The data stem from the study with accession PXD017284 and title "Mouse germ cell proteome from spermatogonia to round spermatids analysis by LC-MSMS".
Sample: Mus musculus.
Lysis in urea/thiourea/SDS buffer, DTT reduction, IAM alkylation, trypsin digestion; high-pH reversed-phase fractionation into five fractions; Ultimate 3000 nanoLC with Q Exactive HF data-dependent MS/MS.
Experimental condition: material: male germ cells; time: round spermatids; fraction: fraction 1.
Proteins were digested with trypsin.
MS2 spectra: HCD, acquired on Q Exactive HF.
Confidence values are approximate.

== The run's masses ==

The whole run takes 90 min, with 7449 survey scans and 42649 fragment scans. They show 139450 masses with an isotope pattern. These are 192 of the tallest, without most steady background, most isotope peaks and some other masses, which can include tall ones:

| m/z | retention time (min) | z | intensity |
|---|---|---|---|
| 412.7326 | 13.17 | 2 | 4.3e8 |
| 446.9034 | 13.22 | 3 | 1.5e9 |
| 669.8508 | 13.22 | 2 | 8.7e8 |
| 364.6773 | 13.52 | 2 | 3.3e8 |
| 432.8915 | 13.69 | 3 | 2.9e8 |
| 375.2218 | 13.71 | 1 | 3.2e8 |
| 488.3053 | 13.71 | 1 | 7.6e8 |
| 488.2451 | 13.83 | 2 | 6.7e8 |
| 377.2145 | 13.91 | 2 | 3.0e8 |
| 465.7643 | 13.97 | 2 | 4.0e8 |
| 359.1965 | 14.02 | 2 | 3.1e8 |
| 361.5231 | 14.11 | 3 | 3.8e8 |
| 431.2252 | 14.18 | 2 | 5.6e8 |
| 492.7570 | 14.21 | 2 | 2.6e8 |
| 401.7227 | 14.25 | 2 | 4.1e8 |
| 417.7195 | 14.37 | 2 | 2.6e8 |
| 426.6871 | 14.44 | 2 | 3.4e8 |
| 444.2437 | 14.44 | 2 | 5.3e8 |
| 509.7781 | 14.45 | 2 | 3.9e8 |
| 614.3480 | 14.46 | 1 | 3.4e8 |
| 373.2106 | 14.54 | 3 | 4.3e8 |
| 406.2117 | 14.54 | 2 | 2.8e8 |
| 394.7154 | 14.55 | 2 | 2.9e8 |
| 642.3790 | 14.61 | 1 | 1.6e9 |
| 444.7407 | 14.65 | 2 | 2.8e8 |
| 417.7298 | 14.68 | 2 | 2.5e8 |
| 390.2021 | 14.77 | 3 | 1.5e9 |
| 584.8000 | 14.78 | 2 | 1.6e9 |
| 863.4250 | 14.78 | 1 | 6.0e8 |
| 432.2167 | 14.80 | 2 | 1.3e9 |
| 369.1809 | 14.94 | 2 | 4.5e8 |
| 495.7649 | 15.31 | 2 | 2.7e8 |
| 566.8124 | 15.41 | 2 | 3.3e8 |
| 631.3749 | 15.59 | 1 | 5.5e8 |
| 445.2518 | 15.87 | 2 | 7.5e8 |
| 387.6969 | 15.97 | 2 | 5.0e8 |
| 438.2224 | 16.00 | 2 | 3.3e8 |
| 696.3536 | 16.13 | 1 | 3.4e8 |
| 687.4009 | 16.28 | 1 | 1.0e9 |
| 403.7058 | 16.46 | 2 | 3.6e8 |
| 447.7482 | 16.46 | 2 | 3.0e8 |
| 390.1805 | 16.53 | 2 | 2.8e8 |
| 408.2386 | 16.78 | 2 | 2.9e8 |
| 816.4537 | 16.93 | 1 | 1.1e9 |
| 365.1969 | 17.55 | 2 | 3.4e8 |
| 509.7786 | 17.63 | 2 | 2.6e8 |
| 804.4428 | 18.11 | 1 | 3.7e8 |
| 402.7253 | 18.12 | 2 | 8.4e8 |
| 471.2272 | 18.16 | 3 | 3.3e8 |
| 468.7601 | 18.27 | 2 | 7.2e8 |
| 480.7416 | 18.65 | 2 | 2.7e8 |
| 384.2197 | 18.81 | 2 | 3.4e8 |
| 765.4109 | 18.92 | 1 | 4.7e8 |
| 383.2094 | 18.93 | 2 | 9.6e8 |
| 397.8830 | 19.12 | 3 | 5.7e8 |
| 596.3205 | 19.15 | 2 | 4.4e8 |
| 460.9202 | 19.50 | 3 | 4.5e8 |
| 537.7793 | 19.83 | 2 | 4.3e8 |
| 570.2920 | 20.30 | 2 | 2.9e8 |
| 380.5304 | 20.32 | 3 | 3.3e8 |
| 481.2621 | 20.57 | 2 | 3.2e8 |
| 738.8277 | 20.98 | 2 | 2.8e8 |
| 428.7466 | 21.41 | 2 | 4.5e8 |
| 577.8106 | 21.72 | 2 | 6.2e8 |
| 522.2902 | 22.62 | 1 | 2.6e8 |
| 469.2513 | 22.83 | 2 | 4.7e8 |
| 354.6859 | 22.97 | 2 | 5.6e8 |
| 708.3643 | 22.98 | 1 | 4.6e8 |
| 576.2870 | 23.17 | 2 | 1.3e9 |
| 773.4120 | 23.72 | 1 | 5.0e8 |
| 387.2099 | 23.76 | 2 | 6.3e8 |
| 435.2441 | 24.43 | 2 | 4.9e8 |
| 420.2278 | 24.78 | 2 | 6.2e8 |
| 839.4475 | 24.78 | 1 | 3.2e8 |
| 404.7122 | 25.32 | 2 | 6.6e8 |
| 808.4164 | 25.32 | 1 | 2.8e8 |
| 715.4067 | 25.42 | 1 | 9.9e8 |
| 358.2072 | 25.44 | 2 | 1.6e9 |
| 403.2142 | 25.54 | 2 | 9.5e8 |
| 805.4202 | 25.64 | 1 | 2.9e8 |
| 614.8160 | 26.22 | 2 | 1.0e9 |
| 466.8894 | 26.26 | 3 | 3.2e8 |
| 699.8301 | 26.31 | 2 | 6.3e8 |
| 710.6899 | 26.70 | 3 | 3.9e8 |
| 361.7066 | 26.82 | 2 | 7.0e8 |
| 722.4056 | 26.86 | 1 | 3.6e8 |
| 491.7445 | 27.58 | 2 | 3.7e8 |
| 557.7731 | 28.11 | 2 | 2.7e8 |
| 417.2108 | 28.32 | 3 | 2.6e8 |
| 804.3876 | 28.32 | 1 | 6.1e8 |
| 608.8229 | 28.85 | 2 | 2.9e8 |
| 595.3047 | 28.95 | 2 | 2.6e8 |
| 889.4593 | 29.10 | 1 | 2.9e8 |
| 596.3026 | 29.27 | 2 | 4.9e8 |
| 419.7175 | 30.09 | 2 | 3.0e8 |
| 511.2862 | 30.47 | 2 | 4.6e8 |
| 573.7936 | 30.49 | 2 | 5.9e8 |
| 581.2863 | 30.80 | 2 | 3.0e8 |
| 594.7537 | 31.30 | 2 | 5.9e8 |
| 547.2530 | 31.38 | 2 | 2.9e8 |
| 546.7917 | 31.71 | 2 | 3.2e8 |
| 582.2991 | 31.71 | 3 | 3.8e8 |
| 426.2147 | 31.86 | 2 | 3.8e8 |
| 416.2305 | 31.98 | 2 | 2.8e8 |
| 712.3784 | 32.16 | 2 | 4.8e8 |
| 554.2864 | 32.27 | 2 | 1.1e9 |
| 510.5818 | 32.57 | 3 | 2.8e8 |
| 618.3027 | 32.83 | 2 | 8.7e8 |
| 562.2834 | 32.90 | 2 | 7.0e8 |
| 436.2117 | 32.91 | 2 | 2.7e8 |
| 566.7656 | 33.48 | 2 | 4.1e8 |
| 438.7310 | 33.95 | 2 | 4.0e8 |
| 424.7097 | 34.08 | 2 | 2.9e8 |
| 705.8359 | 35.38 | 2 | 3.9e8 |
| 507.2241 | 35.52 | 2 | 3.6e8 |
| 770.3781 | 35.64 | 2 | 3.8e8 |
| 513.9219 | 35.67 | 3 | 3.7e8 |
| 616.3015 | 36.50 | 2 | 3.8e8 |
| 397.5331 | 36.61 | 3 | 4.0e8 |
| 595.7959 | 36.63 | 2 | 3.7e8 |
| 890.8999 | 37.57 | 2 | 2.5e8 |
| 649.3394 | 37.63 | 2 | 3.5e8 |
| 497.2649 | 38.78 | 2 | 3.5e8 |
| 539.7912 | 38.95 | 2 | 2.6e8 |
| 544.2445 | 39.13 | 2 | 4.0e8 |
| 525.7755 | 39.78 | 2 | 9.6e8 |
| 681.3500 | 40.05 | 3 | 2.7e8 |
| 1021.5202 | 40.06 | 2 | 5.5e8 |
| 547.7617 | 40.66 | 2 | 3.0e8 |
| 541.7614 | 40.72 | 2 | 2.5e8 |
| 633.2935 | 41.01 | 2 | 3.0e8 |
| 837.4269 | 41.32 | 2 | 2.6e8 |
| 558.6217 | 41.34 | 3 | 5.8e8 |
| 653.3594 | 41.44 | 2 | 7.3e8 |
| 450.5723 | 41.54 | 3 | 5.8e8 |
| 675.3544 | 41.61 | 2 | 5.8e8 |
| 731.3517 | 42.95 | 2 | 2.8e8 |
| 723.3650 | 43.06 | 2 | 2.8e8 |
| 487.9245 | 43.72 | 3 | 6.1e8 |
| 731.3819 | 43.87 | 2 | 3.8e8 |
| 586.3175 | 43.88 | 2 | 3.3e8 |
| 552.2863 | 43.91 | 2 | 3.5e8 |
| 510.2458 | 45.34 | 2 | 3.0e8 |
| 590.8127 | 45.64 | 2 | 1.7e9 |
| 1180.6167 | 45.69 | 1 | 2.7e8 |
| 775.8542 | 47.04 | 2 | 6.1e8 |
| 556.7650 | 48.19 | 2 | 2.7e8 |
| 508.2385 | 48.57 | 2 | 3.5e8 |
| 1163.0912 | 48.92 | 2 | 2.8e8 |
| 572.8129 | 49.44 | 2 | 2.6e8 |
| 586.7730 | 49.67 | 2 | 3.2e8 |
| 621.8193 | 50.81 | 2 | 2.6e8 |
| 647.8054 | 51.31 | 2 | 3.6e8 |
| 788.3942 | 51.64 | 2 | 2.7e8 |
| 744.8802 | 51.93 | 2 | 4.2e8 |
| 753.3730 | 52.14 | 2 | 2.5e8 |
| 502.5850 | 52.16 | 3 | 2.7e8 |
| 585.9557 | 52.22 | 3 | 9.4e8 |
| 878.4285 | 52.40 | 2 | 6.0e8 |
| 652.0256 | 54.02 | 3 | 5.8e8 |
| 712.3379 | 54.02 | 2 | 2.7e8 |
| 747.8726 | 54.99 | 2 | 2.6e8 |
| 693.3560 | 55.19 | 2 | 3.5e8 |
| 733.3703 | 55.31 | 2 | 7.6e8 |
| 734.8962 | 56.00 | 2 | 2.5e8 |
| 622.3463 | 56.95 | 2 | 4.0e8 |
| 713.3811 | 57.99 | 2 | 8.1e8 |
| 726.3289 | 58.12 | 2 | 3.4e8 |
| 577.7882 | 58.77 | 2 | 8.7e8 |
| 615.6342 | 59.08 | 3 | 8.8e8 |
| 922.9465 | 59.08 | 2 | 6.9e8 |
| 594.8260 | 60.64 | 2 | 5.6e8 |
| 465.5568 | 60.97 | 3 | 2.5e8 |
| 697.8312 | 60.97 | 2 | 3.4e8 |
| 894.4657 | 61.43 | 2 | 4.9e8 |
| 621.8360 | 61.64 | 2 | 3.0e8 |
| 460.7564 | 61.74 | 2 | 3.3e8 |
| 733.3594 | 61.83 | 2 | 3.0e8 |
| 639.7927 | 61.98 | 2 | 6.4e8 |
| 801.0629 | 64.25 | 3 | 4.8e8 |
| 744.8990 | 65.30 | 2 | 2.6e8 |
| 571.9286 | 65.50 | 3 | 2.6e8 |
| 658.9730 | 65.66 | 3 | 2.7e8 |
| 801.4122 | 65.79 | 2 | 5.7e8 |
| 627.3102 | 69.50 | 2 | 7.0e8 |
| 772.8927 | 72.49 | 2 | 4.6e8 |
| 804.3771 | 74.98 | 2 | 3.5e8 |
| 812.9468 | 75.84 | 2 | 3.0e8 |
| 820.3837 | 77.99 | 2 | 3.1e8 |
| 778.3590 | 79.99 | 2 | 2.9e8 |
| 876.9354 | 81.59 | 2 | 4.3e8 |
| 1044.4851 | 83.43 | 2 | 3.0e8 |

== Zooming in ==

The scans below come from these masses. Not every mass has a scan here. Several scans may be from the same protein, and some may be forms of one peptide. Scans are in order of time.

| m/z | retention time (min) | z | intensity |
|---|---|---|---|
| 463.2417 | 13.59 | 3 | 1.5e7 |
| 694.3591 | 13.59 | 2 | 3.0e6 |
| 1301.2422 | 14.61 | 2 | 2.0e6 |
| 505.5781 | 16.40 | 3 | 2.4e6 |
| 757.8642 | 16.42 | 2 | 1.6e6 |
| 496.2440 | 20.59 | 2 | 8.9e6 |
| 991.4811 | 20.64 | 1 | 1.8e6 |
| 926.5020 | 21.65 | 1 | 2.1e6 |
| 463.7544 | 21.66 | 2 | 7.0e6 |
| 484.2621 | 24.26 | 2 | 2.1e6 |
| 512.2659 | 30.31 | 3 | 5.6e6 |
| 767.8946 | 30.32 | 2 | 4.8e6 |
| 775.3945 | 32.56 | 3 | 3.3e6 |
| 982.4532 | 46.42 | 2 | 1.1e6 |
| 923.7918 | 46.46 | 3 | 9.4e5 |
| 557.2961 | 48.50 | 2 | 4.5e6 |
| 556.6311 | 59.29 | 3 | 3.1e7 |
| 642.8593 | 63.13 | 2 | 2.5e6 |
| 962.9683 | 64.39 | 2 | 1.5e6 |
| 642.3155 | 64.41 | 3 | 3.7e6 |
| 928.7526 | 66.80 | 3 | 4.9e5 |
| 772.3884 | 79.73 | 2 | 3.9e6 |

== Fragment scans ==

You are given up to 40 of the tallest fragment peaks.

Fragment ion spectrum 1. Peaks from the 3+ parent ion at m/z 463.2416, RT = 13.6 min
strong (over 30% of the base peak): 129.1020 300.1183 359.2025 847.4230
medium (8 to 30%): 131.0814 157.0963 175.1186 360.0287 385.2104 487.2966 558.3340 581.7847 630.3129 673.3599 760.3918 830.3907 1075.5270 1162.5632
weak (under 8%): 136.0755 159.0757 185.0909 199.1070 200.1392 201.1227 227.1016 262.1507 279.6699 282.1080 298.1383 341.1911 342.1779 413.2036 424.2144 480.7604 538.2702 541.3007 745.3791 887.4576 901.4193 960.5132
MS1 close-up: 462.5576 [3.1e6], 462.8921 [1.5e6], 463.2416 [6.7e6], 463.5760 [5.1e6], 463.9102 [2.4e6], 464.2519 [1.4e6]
Marked peaks:
* 175.1186 = y1
* 262.1507 = y2
* 359.2025 = y3
* 487.2966 = y4
* 558.3340 = y5
* 279.6699 = y5++
* 673.3599 = y6
* 760.3918 = y7
* 847.4230 = y8
* 424.2144 = y8++
* 960.5132 = y9
* 480.7604 = y9++
* 1075.5270 = y10
* 538.2702 = y10++
* 1162.5632 = y11
* 581.7847 = y11++
* 630.3129 = y12++
* 157.0963 = b3++
* 541.3007 = b5
* 830.3907 = b8
* 901.4193 = b9
* 341.1911 = y3-H2O
* 342.1779 = y3-NH3
* 185.0909 = int PS
* 200.1392 = int AK
* 201.1227 = int IS
* 282.1080 = int PSD-H2O
* 300.1183 = int PSD
* 413.2036 = int PSDI
Proposed peptide: KPSDISSDAKPSR (confident)

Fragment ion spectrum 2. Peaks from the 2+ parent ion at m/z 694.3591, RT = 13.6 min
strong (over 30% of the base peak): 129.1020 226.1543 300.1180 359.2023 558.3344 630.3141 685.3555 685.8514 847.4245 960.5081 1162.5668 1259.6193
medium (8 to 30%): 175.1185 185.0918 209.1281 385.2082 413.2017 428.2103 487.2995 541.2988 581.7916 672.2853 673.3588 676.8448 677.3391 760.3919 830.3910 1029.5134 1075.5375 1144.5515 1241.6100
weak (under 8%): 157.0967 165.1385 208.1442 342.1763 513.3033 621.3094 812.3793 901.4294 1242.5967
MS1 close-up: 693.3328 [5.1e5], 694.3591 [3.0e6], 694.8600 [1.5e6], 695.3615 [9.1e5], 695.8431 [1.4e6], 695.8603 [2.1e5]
The same neutral mass as scan 1, in a different charge state and at about the same time. Recurring here: scan 1's y6, y7, y8, y9, y10, y11, y11++ and y12++.
Marked peaks:
* 175.1185 = y1
* 359.2023 = y3
* 487.2995 = y4
* 558.3344 = y5
* 673.3588 = y6
* 760.3919 = y7
* 847.4245 = y8
* 960.5081 = y9
* 1075.5375 = y10
* 1162.5668 = y11
* 581.7916 = y11++
* 1259.6193 = y12
* 630.3141 = y12++
* 226.1543 = b2
* 428.2103 = b4
* 541.2988 = b5
* 830.3910 = b8
* 901.4294 = b9
* 1029.5134 = b10
* 342.1763 = y3-NH3
* 1144.5515 = y11-H2O
* 1241.6100 = y12-H2O
* 1242.5967 = y12-NH3
* 621.3094 = y12-H2O++
* 208.1442 = b2-H2O
* 209.1281 = b2-NH3
* 812.3793 = b8-H2O
* 513.3033 = a5
* 685.3555 = precursor-H2O++
* 685.8514 = precursor-NH3++
* 157.0967 = int PS-CO
* 185.0918 = int PS
* 300.1180 = int PSD
* 413.2017 = int PSDI
Proposed peptide: KPSDISSDAKPSR (confident)

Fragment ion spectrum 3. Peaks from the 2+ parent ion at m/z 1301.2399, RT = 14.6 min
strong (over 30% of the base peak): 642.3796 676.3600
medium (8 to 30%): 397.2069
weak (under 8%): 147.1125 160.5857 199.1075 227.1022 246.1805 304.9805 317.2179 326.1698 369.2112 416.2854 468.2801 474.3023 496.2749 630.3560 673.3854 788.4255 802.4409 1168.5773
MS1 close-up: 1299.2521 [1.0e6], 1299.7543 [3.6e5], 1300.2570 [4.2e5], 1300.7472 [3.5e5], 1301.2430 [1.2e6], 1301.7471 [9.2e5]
Marked peaks:
* 147.1125 = y1
* 246.1805 = y2
* 317.2179 = y3
* 416.2854 = y4
* 676.3600 = b7
Proposed peptide: AIGLGTYGRIFLGIHEKTGSLVAVK selected as M+1 (possible)

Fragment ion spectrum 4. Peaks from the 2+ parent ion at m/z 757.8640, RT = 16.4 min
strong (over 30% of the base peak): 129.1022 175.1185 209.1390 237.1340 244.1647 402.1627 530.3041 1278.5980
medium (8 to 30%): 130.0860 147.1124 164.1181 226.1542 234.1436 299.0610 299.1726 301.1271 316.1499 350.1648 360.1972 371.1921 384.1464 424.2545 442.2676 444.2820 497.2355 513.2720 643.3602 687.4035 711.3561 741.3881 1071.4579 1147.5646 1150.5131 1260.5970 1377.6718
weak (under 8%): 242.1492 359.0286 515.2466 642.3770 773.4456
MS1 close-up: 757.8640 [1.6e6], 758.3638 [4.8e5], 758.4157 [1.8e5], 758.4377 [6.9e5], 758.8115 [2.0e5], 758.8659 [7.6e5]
Marked peaks:
* 147.1124 = y1
* 234.1436 = y2
* 444.2820 = y4
* 1147.5646 = y10
* 1278.5980 = y11
* 1377.6718 = y12
* 237.1340 = b2
* 1071.4579 = b9
* 129.1022 = y1-H2O
* 130.0860 = y1-NH3
* 515.2466 = y9-NH3++
* 1260.5970 = y11-H2O
* 350.1648 = b3-H2O
* 1150.5131 = b10-H2O
* 209.1390 = a2
Proposed peptide: HVMTSDRDEPLSK (confident)

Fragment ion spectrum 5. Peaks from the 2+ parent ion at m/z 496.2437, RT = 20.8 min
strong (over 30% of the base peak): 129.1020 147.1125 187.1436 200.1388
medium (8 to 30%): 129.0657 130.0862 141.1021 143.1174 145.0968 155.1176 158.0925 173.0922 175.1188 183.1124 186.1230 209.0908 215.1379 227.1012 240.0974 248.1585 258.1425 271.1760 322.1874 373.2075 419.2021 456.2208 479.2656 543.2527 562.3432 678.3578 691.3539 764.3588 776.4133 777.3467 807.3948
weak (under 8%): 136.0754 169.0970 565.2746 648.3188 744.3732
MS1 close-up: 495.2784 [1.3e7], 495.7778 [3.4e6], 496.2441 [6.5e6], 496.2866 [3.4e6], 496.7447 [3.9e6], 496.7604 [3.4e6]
Marked peaks:
* 147.1125 = y1
* 456.2208 = y4
* 543.2527 = y5
* 777.3467 = y7
* 215.1379 = b2
* 129.1020 = y1-H2O
* 130.0862 = y1-NH3
* 186.1230 = y2-H2O
* 187.1436 = a2
Proposed peptide: TLSFSHDGK (confident)

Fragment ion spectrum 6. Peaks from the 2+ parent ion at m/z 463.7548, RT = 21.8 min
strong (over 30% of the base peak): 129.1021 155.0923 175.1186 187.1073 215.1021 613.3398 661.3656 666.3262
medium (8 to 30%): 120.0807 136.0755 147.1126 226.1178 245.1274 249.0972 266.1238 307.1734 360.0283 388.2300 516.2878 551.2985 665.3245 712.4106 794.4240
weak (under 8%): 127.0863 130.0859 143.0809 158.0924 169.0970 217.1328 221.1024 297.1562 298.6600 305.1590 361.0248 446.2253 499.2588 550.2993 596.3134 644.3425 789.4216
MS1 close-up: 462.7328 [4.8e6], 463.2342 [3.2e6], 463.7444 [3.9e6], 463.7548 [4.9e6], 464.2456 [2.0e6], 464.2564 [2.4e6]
Marked peaks:
* 175.1186 = y1
* 388.2300 = y4
* 516.2878 = y5
* 613.3398 = y6
* 307.1734 = y6++
* 712.4106 = y7
* 215.1021 = b2
* 158.0924 = y1-NH3
* 499.2588 = y5-NH3
* 596.3134 = y6-NH3
* 298.6600 = y6-NH3++
* 187.1073 = a2
* 143.0809 = int AA
* 226.1178 = int PQ
* 297.1562 = int PQA
Proposed peptide: DVVPQAAAR (confident)

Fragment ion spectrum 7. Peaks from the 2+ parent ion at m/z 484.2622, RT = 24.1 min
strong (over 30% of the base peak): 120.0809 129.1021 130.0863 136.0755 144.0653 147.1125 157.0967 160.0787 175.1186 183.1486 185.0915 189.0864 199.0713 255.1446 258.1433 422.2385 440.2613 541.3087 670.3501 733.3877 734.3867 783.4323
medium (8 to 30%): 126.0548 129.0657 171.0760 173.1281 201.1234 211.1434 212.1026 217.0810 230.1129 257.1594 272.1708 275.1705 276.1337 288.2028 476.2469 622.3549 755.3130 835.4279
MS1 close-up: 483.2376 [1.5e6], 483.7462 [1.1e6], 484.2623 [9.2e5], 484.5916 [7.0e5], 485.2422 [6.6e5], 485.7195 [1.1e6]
Marked peaks:
* 175.1186 = y1
* 272.1708 = y2
* 440.2613 = y4
* 541.3087 = y5
* 670.3501 = y6
* 783.4323 = y7
* 185.0915 = b2
* 255.1446 = y2-NH3
* 157.0967 = a2
Proposed peptide: SPLETPAPR (confident)

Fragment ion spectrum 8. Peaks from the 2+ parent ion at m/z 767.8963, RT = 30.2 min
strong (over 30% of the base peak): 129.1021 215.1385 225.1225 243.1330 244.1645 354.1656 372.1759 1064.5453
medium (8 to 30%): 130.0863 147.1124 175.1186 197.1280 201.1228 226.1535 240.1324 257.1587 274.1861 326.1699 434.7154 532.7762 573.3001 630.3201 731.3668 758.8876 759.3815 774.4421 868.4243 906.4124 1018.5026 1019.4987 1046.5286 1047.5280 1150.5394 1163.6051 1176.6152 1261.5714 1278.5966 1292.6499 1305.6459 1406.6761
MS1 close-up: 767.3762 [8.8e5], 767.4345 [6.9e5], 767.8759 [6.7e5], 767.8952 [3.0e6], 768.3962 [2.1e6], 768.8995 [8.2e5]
Marked peaks:
* 147.1124 = y1
* 244.1645 = y2
* 774.4421 = y7
* 1176.6152 = y11
* 1305.6459 = y12
* 1406.6761 = y13
* 129.1021 = y1-H2O
* 130.0863 = y1-NH3
* 226.1535 = y2-H2O
* 372.1759 = b7-H2O++
* 758.8876 = precursor-H2O++
* 759.3815 = precursor-NH3++
Proposed peptide: KTESSDITSLTQPK (probable)
Probable second peptide in the scan: ELEVPVHTGPNSQK/2 at m/z 767.90, with b2 243.1330, y5 573.3001, y6 630.3201, y7 731.3668, y8 868.4243, y10 1064.5453, y11 1163.6051, y12 1292.6499

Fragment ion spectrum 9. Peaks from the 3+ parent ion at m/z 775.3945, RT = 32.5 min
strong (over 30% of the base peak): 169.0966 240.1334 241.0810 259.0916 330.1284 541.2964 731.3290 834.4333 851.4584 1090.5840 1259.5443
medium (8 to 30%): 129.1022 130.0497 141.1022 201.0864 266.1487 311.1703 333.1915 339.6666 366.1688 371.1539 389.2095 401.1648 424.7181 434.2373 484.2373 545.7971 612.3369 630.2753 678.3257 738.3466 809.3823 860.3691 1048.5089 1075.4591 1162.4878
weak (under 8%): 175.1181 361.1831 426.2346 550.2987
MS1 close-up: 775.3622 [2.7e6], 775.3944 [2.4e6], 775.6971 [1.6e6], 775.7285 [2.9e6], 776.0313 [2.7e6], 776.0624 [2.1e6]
Marked peaks:
* 333.1915 = y2
* 678.3257 = y5
* 339.6666 = y5++
* 424.7181 = y7++
* 129.1022 = y1-H2O
Proposed peptide: GLPVRFYRDLEELGDMVWK selected as M+1 (unlikely) or GGASGAGRTAPSSQLRPDPERTR (unlikely)

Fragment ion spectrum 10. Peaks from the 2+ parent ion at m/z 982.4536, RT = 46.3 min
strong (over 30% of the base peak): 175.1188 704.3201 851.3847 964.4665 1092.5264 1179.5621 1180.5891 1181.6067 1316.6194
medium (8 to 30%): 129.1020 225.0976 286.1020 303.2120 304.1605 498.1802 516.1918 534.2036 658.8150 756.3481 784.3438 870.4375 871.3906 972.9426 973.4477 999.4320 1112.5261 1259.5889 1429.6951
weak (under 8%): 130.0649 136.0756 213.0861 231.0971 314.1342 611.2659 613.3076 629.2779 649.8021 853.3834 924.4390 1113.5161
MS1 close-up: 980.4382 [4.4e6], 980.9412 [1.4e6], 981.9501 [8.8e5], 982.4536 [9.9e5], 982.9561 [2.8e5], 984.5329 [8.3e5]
Marked peaks:
* 175.1188 = y1
* 304.1605 = y2
* 704.3201 = y6
* 851.3847 = y7
* 964.4665 = y8
* 1092.5264 = y9
* 1179.5621 = y10
* 1316.6194 = y11
* 658.8150 = y11++
* 1429.6951 = y12
* 924.4390 = y16++
* 534.2036 = b5
* 784.3438 = b7
* 999.4320 = b9
* 1112.5261 = b10
* 1259.5889 = b11
* 649.8021 = y11-H2O++
* 286.1020 = b3-H2O
* 516.1918 = b5-H2O
* 629.2779 = b6-H2O
* 756.3481 = a7
* 972.9426 = precursor-H2O++
* 973.4477 = precursor-NH3++
* 213.0861 = int TE-H2O
* 225.0976 = int HS
* 231.0971 = int TE
Proposed peptide: DSTETLHSQIFPSSEER selected as M+1 (confident)

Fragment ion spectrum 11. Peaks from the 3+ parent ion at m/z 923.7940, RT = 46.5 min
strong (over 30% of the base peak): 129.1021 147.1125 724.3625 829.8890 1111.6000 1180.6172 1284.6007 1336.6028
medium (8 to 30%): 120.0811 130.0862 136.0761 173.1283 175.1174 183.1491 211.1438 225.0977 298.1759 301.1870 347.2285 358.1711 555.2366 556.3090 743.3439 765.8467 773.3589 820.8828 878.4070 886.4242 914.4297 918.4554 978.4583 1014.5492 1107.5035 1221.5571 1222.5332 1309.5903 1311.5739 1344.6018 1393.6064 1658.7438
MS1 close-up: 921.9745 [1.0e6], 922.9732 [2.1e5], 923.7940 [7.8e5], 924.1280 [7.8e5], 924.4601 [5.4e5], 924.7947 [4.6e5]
Marked peaks:
* 147.1125 = y1
* 347.2285 = y3
* 1014.5492 = y10
* 1111.6000 = y11
* 556.3090 = y11++
* 886.4242 = b8
* 1221.5571 = b11
* 1336.6028 = b12
* 1393.6064 = b13
* 765.8467 = b14++
* 1658.7438 = b15
* 829.8890 = b15++
* 878.4070 = b16++
* 129.1021 = y1-H2O
* 130.0862 = y1-NH3
* 820.8828 = b15-H2O++
* 183.1491 = int PI-CO
* 211.1438 = int PI
* 555.2366 = int PPGSSE
* 120.0811 = immonium F
Proposed peptide: RSEAEEAITSFN(+0.98)GHKPPGSSEPITVK (probable)

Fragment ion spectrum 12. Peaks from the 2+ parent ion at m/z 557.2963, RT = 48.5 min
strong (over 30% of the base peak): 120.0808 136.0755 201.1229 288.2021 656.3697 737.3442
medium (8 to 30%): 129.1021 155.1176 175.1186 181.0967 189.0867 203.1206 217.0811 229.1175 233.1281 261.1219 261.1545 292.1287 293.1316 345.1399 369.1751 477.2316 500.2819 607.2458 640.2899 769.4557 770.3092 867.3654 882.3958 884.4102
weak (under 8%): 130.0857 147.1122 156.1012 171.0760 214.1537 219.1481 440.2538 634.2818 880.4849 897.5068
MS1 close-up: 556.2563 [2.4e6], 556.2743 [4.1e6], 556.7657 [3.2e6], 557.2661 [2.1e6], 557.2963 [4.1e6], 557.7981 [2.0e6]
Marked peaks:
* 175.1186 = y1
* 288.2021 = y2
* 500.2819 = y4
* 656.3697 = y6
* 769.4557 = y7
* 897.5068 = y8
* 217.0811 = b2
* 345.1399 = b3
* 880.4849 = y8-NH3
* 440.2538 = y8-H2O++
* 189.0867 = a2
* 369.1751 = int GVPD
Proposed peptide: SEQLGVPDLR (confident)
Probable second peptide in the scan: DIFPYSENK/2 at m/z 556.76, with y1 147.1122, b2 229.1175, y2 261.1545, y4 477.2316, y5 640.2899, y6 737.3442, y7 884.4102

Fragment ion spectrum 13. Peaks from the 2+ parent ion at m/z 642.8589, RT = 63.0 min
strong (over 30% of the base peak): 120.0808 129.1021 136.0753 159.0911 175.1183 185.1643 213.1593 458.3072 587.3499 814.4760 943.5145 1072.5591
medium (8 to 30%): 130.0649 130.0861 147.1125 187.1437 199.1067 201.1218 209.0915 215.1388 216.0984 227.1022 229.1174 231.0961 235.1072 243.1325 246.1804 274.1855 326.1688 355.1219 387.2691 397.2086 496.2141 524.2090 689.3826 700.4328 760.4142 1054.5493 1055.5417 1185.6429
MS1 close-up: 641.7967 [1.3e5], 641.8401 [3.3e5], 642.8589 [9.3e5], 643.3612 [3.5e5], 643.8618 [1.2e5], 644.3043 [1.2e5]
Marked peaks:
* 175.1183 = y1
* 274.1855 = y2
* 387.2691 = y3
* 458.3072 = y4
* 587.3499 = y5
* 700.4328 = y6
* 814.4760 = y7
* 943.5145 = y8
* 1072.5591 = y9
* 1185.6429 = y10
* 213.1593 = b2
* 1054.5493 = y9-H2O
* 1055.5417 = y9-NH3
* 185.1643 = a2
* 215.1388 = int LE-CO
* 243.1325 = int LE
Proposed peptide: VLEENLEAIVR (confident)

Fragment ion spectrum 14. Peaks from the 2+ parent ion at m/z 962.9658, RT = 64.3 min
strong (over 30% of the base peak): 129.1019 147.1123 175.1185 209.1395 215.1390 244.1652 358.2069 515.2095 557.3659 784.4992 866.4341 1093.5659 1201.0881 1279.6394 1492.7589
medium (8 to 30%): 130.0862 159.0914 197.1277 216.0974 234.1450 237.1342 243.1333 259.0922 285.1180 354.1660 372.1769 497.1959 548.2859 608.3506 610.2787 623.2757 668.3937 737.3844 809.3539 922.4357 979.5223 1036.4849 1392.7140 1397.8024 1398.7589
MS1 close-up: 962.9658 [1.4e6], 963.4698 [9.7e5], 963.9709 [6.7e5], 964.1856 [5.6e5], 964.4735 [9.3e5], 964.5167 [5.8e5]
Marked peaks:
* 147.1123 = y1
* 244.1652 = y2
* 358.2069 = y3
* 608.3506 = y5
* 737.3844 = y6
* 866.4341 = y7
* 979.5223 = y8
* 1093.5659 = y9
* 1279.6394 = y10
* 1392.7140 = y11
* 129.1019 = y1-H2O
* 130.0862 = y1-NH3
* 515.2095 = b5-H2O
* 354.1660 = int IEE-H2O
* 372.1769 = int IEE
* 159.0914 = immonium W
Proposed peptide: ETTNSIWNIEEHINPK (confident)

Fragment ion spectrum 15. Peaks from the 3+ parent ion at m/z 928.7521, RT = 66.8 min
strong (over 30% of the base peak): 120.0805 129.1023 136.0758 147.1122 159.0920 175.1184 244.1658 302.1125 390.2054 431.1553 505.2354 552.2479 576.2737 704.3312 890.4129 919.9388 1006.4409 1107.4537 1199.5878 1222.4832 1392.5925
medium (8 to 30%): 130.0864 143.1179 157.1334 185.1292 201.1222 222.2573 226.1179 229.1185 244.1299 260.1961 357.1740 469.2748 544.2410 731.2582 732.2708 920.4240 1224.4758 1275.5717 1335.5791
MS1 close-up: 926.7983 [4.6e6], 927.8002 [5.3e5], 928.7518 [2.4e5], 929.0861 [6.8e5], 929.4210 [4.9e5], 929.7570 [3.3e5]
Marked peaks:
* 175.1184 = y1
* 390.2054 = y3
* 505.2354 = y4
* 576.2737 = y5
* 704.3312 = y6
* 890.4129 = y7
* 1107.4537 = y9
* 1222.4832 = y10
* 1335.5791 = y11
* 1392.5925 = y12
* 185.1292 = b2
* 1006.4409 = b9
* 1275.5717 = b12-H2O
* 157.1334 = a2
* 201.1222 = int IS
* 229.1185 = int ID
* 244.1299 = int DK
* 120.0805 = immonium F
* 159.0920 = immonium W
Proposed peptide: AIDKNFDSDISSVGIDGC(+57.02)WQADSQR (confident)

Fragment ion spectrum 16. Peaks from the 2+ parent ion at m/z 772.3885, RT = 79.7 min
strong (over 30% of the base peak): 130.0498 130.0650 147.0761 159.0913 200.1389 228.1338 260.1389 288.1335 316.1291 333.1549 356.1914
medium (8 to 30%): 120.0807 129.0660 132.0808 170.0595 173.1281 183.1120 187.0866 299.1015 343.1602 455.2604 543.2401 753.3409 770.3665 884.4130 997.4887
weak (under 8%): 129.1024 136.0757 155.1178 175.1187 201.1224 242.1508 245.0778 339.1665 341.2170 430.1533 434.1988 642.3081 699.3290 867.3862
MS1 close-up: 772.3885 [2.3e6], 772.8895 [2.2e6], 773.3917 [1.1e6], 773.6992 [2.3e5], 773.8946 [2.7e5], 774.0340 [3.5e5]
Marked peaks:
* 147.0761 = y1
* 333.1549 = y2
* 434.1988 = y3
* 228.1338 = b2
* 356.1914 = b3
* 455.2604 = b4
* 699.3290 = b6
* 770.3665 = b7
* 884.4130 = b8
* 997.4887 = b9
* 129.0660 = y1-H2O
* 130.0498 = y1-NH3
* 316.1291 = y2-NH3
* 339.1665 = b3-NH3
* 753.3409 = b7-NH3
* 867.3862 = b8-NH3
* 200.1389 = a2
* 242.1508 = int IQ
* 245.0778 = int DE
* 260.1389 = int TW-CO
* 288.1335 = int TW
* 341.2170 = int IQV
* 343.1602 = int QVD
* 430.1533 = int DEAN
* 159.0913 = immonium W
Proposed peptide: NIQVDEANLLTWQ (confident)

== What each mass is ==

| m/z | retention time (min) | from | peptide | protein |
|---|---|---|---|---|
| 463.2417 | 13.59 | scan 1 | KPSDISSDAKPSR | Prcc |
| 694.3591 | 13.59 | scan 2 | KPSDISSDAKPSR | Prcc |
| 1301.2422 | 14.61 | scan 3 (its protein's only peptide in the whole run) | AIGLGTYGRIFLGIHEKTGSLVAVK selected as M+1 (uncertain) | Nrk, if the peptide is right (rests on one peptide) |
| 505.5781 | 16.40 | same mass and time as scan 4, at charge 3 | HVMTSDRDEPLSK | Angel2 |
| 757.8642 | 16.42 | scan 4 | HVMTSDRDEPLSK | Angel2 |
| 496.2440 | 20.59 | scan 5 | TLSFSHDGK | Thoc3 |
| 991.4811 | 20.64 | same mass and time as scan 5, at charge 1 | TLSFSHDGK | Thoc3 |
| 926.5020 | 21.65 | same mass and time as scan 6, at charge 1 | DVVPQAAAR | Pomt2 |
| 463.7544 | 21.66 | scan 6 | DVVPQAAAR | Pomt2 |
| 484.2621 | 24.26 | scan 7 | SPLETPAPR | Talpid3 |
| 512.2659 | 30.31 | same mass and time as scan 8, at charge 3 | KTESSDITSLTQPK | Talpid3 |
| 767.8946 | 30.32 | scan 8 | KTESSDITSLTQPK | Talpid3 |
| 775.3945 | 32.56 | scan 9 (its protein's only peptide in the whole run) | GLPVRFYRDLEELGDMVWK selected as M+1 (only a guess) | Ttc41, if the peptide is right (rests on one peptide) |
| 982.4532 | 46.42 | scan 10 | DSTETLHSQIFPSSEER selected as M+1 | Talpid3 |
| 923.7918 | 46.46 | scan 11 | RSEAEEAITSFN(+0.98)GHKPPGSSEPITVK | Elavl1 |
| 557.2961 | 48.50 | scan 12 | SEQLGVPDLR | Mtr |
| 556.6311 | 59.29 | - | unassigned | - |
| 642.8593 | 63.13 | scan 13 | VLEENLEAIVR | Talpid3 |
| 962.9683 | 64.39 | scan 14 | ETTNSIWNIEEHINPK | Pomt2 |
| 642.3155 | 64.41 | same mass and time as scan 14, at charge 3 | ETTNSIWNIEEHINPK | Pomt2 |
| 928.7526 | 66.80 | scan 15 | AIDKNFDSDISSVGIDGC(+57.02)WQADSQR | Rmnd5a |
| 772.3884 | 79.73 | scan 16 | NIQVDEANLLTWQ | Ube2l3 |

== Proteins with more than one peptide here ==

- Scans 6 and 14: 2 peptides of Protein O-mannosyl-transferase 2 (Pomt2, Q8BGQ4). These scans cover residues 102-110 and 580-595 of its 820 residues.
- Scans 7, 8, 10 and 13: 4 peptides of Protein TALPID3 (Talpid3, E9PV87). These scans cover residues 333-341, 392-405, 414-430 and 503-513 of its 1520 residues.